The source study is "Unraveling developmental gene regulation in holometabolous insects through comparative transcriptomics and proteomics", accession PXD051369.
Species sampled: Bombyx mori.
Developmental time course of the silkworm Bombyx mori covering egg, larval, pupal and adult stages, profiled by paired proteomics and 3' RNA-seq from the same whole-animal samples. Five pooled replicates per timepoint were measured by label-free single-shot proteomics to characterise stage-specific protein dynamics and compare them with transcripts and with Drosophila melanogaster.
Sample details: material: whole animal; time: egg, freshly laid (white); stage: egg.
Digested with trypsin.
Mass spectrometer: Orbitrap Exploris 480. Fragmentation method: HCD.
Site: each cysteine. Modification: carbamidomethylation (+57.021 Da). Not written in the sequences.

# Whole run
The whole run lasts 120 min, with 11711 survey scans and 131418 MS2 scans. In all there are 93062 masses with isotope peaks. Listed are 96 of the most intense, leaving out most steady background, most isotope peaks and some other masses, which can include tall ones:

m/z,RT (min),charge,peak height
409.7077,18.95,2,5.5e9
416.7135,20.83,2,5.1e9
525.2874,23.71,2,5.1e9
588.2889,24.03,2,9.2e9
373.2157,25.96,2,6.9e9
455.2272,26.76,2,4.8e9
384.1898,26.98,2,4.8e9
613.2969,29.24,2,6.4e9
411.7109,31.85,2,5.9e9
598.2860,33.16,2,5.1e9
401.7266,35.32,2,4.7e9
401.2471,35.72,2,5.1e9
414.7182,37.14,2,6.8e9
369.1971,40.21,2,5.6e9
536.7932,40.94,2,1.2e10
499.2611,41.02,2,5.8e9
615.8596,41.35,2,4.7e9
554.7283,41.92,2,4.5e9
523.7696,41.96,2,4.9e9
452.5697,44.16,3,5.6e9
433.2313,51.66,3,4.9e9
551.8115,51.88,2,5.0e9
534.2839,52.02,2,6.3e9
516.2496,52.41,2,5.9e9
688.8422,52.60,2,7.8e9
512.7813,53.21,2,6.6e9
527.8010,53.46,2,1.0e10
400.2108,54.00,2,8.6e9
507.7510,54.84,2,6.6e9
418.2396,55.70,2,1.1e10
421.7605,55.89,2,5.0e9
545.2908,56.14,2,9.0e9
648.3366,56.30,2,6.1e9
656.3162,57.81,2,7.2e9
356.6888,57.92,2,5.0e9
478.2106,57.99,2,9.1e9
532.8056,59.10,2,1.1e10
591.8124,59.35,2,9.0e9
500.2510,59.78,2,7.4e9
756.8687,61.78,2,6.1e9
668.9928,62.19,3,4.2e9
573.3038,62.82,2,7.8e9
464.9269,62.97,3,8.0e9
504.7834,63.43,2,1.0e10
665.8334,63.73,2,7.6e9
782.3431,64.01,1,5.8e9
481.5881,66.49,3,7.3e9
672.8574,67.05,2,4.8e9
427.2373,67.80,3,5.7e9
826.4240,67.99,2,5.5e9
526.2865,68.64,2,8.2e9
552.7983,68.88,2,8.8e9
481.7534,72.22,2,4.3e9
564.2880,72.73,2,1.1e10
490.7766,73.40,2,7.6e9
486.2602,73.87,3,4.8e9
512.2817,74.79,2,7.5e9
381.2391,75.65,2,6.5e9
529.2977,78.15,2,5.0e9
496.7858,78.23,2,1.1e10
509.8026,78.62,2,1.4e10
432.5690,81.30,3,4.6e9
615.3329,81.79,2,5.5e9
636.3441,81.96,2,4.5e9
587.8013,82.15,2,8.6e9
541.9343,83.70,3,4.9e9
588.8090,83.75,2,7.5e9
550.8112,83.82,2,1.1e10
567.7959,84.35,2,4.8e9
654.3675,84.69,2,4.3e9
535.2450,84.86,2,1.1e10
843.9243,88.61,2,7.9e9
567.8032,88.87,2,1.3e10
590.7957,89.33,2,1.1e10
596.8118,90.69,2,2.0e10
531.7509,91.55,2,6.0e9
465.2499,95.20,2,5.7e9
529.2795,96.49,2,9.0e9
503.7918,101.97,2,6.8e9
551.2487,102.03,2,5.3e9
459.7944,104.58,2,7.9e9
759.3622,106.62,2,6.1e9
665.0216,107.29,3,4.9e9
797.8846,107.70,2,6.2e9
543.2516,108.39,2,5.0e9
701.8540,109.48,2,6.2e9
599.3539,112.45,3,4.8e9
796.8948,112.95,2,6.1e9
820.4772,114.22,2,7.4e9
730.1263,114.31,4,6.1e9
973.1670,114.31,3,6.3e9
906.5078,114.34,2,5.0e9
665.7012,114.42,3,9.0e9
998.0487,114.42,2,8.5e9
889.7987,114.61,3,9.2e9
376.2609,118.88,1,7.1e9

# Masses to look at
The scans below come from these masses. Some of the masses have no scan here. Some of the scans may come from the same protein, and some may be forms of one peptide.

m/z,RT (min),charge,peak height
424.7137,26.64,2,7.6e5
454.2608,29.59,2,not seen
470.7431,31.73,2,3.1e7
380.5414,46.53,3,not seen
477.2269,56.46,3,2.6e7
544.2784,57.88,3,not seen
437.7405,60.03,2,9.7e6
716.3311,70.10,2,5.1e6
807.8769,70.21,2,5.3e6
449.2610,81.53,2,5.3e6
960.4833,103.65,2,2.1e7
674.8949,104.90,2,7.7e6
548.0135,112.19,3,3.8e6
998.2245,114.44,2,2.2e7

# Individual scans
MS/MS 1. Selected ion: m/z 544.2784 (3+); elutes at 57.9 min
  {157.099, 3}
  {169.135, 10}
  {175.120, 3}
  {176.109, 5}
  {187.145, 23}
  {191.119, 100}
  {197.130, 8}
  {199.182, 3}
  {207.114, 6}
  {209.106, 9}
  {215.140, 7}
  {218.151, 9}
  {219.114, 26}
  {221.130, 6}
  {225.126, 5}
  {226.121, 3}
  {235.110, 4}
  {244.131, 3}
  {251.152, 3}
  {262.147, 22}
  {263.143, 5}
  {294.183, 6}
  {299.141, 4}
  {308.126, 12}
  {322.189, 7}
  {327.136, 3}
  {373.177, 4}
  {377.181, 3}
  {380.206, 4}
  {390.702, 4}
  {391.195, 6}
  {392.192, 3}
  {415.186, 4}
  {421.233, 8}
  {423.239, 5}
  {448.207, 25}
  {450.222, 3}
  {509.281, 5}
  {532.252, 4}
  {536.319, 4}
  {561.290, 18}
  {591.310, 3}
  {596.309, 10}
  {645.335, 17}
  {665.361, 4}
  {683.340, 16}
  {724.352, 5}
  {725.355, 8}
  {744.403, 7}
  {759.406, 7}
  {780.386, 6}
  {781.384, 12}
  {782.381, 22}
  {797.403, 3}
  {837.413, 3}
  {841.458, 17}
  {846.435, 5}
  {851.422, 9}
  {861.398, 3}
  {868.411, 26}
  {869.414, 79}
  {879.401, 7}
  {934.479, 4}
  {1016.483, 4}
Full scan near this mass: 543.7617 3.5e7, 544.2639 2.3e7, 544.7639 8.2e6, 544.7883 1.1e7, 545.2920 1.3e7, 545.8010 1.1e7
Possible identities: unassigned

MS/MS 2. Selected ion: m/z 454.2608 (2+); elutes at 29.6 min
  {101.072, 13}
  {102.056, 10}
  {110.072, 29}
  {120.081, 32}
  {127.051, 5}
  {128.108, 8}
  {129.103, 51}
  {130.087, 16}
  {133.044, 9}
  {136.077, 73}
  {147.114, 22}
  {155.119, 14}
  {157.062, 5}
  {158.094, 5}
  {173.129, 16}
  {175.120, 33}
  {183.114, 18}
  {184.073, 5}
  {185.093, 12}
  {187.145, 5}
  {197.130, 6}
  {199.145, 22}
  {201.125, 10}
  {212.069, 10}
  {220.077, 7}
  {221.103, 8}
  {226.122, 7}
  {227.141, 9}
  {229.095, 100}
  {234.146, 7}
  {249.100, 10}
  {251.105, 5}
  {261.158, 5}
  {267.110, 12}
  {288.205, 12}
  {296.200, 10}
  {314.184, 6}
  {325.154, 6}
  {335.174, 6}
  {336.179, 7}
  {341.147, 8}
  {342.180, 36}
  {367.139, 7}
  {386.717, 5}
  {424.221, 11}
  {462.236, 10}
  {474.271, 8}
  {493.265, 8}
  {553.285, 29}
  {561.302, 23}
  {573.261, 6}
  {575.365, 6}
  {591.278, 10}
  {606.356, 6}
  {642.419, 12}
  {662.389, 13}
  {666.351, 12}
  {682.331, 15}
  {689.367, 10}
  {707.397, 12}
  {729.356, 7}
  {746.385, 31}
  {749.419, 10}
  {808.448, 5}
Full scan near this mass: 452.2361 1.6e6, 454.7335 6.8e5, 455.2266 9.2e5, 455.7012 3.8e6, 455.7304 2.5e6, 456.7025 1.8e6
Possible identities: {"VTTLTASSK": "90%"}
From: DBC1/CARP1 catalytically inactive NUDIX hydrolase domain-containing protein (101743389, A0A8R1WFE8)
Labelled peaks: y1-18 129.103 | y1-17 130.087 | y1 147.114 | a2 173.129 | b2-18 183.114 | b2 201.125 | y2 234.146 | y5 493.265 | y7 707.397 | y8 808.448

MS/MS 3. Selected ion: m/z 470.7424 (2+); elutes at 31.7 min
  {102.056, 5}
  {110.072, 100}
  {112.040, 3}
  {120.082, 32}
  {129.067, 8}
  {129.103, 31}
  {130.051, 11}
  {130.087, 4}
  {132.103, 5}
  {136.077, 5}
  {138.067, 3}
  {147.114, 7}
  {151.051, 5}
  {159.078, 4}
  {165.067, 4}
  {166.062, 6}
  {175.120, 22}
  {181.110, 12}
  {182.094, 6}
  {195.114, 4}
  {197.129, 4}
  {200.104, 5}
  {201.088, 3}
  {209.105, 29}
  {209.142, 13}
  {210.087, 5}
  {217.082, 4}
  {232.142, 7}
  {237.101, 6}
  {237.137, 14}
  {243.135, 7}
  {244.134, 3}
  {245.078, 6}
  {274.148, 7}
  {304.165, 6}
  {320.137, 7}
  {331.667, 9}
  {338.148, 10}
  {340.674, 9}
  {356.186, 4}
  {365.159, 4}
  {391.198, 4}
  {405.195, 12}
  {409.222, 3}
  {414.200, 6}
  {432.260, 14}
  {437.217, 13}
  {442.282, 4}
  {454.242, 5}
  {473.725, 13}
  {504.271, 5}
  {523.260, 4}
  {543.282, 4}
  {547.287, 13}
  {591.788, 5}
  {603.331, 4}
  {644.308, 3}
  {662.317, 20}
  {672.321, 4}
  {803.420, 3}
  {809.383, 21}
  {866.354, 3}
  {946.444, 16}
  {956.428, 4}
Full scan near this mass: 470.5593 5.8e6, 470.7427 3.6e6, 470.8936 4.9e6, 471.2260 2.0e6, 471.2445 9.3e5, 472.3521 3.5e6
Possible identities: {"HAEVKEDI": "90%", "HAEVKDEI": "5%"}
From: DBC1/CARP1 catalytically inactive NUDIX hydrolase domain-containing protein (101743389, A0A8R1WFE8)
Labelled peaks (top candidate): imm(E) 102.056 | imm(H) 110.072 | y1 132.103 | a2 181.110 | b2 209.105 | b3-18 320.137 | b3 338.148 | b7^2 405.195 | a4 409.222 | b4 437.217 | y4 504.271 | y7 803.420 | b7 809.383

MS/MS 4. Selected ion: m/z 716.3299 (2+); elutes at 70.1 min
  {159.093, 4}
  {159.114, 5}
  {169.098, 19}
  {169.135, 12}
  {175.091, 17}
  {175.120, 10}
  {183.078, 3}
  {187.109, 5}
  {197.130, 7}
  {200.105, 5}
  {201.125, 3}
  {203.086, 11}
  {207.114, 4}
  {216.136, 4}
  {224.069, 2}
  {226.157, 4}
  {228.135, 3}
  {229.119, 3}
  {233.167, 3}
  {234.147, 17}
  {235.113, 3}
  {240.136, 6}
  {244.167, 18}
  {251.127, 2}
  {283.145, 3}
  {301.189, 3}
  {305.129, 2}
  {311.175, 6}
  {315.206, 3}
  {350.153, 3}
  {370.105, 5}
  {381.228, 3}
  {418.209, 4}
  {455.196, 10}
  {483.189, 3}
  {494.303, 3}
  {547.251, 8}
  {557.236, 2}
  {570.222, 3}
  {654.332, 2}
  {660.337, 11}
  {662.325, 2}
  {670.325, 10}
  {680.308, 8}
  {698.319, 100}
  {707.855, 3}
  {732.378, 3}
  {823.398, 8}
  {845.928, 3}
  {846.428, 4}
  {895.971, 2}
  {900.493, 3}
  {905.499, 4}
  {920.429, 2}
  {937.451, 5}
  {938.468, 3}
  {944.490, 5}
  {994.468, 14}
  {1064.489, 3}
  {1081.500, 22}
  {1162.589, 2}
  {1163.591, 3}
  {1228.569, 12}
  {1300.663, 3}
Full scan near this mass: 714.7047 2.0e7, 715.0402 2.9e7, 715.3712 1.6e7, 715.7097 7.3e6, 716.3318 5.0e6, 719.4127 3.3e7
Possible identities: {"AMFSGNYIENER via the M+1 peak": "99%"}
From: BTB domain-containing protein (A0A8R2HMS0)
Labelled peaks: a2 175.091 | y1 175.120 | b2 203.086 | b3 350.153 | y3 418.209 | y4 547.251 | y5 660.337 | y11^2 680.308 | y6 823.398 | y7 937.451 | y8 994.468 | y9 1081.500 | y10 1228.569

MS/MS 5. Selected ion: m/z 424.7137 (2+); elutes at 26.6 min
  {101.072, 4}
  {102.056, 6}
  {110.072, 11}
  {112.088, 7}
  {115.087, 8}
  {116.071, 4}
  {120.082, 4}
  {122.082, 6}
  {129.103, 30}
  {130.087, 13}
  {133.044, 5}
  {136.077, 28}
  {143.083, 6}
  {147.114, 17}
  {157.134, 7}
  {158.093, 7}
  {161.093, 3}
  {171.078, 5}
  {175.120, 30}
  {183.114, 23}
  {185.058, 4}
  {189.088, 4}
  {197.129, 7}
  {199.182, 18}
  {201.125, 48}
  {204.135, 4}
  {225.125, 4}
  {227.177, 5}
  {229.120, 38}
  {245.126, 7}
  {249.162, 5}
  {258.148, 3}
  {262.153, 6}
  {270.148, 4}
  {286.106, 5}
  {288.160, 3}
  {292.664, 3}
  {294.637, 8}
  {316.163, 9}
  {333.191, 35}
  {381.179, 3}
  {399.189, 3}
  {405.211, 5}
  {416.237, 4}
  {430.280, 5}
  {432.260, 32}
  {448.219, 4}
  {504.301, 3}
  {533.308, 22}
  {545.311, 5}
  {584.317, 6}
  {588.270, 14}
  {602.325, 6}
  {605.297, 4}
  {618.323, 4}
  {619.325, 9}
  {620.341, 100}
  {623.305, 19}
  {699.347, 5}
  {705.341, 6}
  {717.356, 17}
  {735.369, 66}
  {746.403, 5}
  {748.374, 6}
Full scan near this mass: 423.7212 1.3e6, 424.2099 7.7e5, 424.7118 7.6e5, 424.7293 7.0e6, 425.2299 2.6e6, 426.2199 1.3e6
Possible identities: {"AACDAAIR via the M+1 peak": "75%", "another sequence or form": "25%"}
From: DBC1/CARP1 catalytically inactive NUDIX hydrolase domain-containing protein (101743389, A0A8R1WFE8), if the peptide is right
Labelled peaks: imm(R-17) 112.088 | a2 115.087 | imm(C(cam)) 133.044 | b2 143.083 | y1-17 158.093 | y1 175.120 | y4 430.280 | y5 545.311 | y6 705.341

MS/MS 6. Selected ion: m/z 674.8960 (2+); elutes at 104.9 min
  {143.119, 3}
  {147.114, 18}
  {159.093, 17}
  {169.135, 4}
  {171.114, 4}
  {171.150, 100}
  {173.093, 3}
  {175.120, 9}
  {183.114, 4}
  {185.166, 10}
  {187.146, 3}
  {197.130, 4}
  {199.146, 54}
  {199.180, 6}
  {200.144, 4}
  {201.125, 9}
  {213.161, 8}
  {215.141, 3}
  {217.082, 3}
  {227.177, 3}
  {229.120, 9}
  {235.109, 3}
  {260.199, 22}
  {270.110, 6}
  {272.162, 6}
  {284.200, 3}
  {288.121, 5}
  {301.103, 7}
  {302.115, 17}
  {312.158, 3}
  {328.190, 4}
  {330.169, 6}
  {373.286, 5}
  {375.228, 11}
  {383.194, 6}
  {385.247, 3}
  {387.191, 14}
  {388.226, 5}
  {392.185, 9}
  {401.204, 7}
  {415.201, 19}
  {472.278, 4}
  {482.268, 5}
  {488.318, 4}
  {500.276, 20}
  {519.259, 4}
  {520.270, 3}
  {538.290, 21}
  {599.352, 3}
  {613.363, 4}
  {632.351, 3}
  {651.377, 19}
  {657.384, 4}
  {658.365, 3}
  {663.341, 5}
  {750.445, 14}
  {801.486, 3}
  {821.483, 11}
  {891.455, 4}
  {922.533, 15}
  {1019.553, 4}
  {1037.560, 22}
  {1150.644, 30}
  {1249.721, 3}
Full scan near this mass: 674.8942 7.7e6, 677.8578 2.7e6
Possible identities: {"VVLDTAVIYDLK": "99%"}
From: BTB domain-containing protein (A0A8R2HMS0)
Labelled peaks: internal-AV-28 143.119 | y1 147.114 | internal-AV 171.114 | a2 171.150 | internal-TA 173.093 | internal-VL-28 185.166 | b2 199.146 | internal-LD-28 201.125 | internal-VL 213.161 | internal-DT 217.082 | internal-LD 229.120 | y2 260.199 | internal-DTA-18 270.110 | internal-TAV 272.162 | internal-AVI 284.200 | internal-DTA 288.121 | internal-LDT-18 312.158 | internal-VLD 328.190 | internal-LDT 330.169 | y3 375.228 | internal-TAVI 385.247 | internal-DTAV 387.191 | internal-IYD 392.185 | internal-LDTA 401.204 | y4 538.290 | y5 651.377 | y6 750.445 | y7 821.483 | y8 922.533 | y9-18 1019.553 | y9 1037.560 | y10 1150.644 | y11 1249.721

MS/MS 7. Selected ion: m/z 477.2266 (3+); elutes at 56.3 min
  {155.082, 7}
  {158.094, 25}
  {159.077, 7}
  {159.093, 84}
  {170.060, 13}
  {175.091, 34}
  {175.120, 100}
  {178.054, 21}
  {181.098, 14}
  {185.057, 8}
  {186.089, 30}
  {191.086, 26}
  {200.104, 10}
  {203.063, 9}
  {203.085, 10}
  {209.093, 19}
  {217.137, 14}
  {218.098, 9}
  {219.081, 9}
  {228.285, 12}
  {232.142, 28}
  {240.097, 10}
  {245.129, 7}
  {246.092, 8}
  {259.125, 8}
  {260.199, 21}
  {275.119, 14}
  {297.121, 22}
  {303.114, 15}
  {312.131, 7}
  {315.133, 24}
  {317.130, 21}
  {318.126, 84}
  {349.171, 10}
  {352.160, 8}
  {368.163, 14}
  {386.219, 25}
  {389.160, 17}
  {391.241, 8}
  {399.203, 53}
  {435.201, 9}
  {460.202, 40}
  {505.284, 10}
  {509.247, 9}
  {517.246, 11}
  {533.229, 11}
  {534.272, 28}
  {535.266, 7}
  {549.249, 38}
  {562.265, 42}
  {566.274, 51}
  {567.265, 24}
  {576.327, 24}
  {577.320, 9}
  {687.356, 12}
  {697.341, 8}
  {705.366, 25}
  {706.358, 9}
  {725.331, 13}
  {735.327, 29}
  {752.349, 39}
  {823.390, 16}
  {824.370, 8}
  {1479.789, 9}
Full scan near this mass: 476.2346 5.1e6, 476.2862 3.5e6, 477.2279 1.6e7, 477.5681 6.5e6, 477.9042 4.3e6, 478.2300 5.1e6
Possible identities: no reliable match

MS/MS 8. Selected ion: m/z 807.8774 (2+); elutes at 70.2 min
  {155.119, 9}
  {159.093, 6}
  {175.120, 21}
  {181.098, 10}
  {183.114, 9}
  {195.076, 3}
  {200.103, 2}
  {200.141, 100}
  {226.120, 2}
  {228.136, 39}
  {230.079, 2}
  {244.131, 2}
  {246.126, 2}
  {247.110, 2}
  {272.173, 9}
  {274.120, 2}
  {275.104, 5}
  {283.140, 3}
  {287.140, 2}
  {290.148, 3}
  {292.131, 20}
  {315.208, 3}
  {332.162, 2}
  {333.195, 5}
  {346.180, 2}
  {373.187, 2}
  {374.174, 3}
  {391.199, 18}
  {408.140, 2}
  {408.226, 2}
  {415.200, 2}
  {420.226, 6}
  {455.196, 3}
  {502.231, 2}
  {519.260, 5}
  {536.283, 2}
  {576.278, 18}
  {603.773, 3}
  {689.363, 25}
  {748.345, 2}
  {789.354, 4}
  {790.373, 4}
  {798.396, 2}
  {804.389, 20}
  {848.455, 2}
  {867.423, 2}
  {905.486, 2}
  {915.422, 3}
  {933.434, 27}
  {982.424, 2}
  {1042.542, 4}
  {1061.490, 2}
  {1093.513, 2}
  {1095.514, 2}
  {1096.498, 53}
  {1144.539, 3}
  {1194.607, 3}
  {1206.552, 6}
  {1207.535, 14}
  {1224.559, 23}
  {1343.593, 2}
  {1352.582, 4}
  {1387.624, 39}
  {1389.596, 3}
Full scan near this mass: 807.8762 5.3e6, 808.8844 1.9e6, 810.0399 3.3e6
Possible identities: {"NIYQYEDLGQTDR": "99%"}
From: BTB domain-containing protein (A0A8R2HMS0)
Labelled peaks: y1 175.120 | a2 200.141 | b2 228.136 | y2 290.148 | internal-YQ 292.131 | b3-18 373.187 | b3-17 374.174 | b3 391.199 | internal-YED 408.140 | internal-YQY 455.196 | b4-17 502.231 | b4 519.260 | y5 576.278 | y10-18^2 603.773 | y6 689.363 | y7 804.389 | y8-18 915.422 | y8 933.434 | b9 1096.498 | b10-18 1206.552 | b10-17 1207.535 | b10 1224.559 | y11 1387.624

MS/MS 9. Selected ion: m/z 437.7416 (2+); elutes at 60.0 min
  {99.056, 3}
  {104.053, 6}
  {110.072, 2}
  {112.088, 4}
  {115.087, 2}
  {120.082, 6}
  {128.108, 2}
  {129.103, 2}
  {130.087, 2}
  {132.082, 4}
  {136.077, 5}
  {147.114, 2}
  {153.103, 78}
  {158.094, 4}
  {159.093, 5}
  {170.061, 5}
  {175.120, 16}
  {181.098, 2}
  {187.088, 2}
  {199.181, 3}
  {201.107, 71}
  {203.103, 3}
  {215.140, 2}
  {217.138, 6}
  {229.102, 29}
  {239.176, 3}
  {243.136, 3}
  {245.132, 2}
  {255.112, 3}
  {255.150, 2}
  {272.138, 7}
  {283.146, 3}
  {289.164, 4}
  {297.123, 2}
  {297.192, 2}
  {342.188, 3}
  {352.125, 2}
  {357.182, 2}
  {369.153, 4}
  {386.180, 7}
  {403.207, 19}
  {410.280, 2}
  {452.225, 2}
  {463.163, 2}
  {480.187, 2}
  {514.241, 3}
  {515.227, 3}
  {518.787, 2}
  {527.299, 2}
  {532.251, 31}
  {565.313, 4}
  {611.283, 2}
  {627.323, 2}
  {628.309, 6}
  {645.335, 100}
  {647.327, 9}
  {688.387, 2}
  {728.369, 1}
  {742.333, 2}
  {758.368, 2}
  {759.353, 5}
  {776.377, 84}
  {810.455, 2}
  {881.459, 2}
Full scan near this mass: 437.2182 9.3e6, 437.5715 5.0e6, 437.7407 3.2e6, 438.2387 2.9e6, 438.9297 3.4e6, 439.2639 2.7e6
Possible identities: {"LTKENNR": "90%"}
Labelled peaks: imm(R-17) 112.088 | y1-17 158.094 | y1 175.120 | b2 215.140 | y2-17 272.138 | y2 289.164 | y3-17 386.180 | y3 403.207 | y4-18 514.241 | y4-17 515.227 | y4 532.251

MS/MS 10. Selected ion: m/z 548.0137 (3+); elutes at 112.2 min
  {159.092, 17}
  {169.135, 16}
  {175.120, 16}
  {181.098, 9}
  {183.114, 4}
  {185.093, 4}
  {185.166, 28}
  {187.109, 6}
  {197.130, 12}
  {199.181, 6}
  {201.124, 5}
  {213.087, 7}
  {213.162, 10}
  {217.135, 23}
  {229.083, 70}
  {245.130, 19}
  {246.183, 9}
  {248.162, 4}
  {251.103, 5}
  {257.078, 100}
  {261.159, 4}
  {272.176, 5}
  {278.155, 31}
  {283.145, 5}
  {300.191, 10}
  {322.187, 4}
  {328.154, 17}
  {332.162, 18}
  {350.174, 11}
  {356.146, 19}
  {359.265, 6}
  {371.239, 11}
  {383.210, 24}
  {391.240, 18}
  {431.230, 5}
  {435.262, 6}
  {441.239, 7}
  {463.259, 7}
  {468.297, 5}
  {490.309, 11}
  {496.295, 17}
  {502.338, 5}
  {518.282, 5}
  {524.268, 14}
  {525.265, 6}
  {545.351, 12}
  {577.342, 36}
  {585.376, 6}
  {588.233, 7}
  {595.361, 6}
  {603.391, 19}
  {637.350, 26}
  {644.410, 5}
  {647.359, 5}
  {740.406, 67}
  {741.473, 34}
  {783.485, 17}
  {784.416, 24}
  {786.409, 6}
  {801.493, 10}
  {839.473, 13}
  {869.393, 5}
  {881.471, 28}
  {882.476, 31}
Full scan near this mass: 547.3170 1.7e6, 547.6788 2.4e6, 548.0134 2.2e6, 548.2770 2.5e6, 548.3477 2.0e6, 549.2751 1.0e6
Possible identities: {"KLIFTPTVPVWIVK via the M+1 peak": "99%"}
From: BTB domain-containing protein (A0A8R2HMS0)
Labelled peaks: imm(W) 159.092 | b3-18^2 169.135 | y2 246.183 | y3 359.265 | y6^2 371.239 | b9-18^2 490.309 | b4 502.338 | y4 545.351 | b5-18 585.376 | b5 603.391 | y5 644.410 | y6 741.473 | b7-18 783.485 | b7 801.493

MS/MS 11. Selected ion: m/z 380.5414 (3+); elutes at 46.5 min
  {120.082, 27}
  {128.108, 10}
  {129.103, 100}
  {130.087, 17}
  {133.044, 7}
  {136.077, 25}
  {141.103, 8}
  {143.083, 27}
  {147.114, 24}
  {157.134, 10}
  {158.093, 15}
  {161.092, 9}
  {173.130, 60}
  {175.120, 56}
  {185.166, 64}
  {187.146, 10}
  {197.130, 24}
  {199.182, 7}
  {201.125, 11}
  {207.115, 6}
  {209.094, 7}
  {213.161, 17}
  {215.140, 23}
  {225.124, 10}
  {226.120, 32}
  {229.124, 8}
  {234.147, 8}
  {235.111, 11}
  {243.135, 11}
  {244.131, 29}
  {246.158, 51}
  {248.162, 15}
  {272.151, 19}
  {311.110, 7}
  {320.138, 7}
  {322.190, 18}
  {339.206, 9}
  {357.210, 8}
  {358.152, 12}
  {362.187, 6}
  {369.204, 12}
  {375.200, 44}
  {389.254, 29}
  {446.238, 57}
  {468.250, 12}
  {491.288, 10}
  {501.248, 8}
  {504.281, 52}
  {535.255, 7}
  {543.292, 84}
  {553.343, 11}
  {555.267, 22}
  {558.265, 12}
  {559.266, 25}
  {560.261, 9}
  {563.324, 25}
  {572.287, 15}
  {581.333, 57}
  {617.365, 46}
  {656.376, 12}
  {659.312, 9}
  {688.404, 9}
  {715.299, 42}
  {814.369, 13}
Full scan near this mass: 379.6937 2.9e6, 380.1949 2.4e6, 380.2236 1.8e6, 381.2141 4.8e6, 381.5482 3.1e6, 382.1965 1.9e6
Possible identities: {"LVLVCGEHGR": "99%"}
From: BTB domain-containing protein (A0A8R2HMS0)
Labelled peaks: imm(C(cam)) 133.044 | y1-17 158.093 | y1 175.120 | a2 185.166 | b2 213.161 | y6^2 358.152 | y3 369.204 | y5 555.267 | y6 715.299 | y7 814.369
Further peaks fit a co-eluting peptide: ELDKLPAEAR/3 at m/z 381.21, with b2 243.135 | y2 246.158 | y3 375.200 | y4 446.238 | y5 543.292 | y6 656.376

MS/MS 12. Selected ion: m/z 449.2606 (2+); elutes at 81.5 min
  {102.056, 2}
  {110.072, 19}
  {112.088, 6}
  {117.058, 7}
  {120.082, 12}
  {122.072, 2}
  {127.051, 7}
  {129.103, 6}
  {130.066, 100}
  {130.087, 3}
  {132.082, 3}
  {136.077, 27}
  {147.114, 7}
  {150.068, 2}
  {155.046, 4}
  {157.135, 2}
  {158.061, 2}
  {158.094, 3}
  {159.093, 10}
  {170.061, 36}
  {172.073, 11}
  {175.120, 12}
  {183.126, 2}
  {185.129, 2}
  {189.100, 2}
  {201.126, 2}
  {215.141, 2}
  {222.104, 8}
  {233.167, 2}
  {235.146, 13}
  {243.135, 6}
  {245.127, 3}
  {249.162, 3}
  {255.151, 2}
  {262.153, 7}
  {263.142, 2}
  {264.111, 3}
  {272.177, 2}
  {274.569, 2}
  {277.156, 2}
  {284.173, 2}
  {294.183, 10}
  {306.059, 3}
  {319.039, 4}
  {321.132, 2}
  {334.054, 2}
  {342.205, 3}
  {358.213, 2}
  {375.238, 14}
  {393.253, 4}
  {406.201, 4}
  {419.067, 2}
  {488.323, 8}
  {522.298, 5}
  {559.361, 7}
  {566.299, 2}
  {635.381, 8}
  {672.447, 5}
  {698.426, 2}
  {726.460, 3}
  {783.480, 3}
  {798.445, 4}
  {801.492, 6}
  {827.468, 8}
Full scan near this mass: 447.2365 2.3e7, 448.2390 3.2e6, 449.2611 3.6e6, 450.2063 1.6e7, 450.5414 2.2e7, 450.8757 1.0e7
Possible identities: {"VYIEVFK": "99%"}
From: BTB domain-containing protein (A0A8R2HMS0)
Labelled peaks: imm(E) 102.056 | imm(F) 120.082 | y1-18 129.103 | y1-17 130.087 | imm(Y) 136.077 | y1 147.114 | a2 235.146 | b2 263.142 | y2-17 277.156 | y2 294.183 | internal-IEV 342.205 | b3-18 358.213 | y3 393.253 | internal-YIE 406.201 | y4 522.298 | y5 635.381 | y6 798.445

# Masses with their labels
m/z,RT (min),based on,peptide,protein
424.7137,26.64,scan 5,AACDAAIR via the M+1 peak (uncertain),"DBC1/CARP1 catalytically inactive NUDIX hydrolase domain-containing protein (A0A8R1WFE8), if the peptide is right"
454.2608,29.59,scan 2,VTTLTASSK,DBC1/CARP1 catalytically inactive NUDIX hydrolase domain-containing protein (A0A8R1WFE8)
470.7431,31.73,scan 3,HAEVKEDI,DBC1/CARP1 catalytically inactive NUDIX hydrolase domain-containing protein (A0A8R1WFE8)
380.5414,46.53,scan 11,LVLVCGEHGR,BTB domain-containing protein (A0A8R2HMS0)
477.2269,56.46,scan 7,unknown,-
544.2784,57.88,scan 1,unknown,-
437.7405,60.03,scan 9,LTKENNR,-
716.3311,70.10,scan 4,AMFSGNYIENER via the M+1 peak,BTB domain-containing protein (A0A8R2HMS0)
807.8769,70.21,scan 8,NIYQYEDLGQTDR,BTB domain-containing protein (A0A8R2HMS0)
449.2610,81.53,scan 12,VYIEVFK,BTB domain-containing protein (A0A8R2HMS0)
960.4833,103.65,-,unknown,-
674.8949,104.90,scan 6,VVLDTAVIYDLK,BTB domain-containing protein (A0A8R2HMS0)
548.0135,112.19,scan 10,KLIFTPTVPVWIVK via the M+1 peak,BTB domain-containing protein (A0A8R2HMS0)
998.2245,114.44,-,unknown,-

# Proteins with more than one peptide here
- Scans 2 and 3: 2 peptides of DBC1/CARP1 catalytically inactive NUDIX hydrolase domain-containing protein (101743389, A0A8R1WFE8). These scans cover residues 1040-1048 and 1127-1134 of its 1146 residues. Scan 5 may belong here too.
- Scans 4, 6, 8, 10, 11 and 12: 6 peptides of BTB domain-containing protein (A0A8R2HMS0). These scans cover residues 69-80, 291-297, 306-319, 363-372, 424-435 and 468-480 of its 614 residues.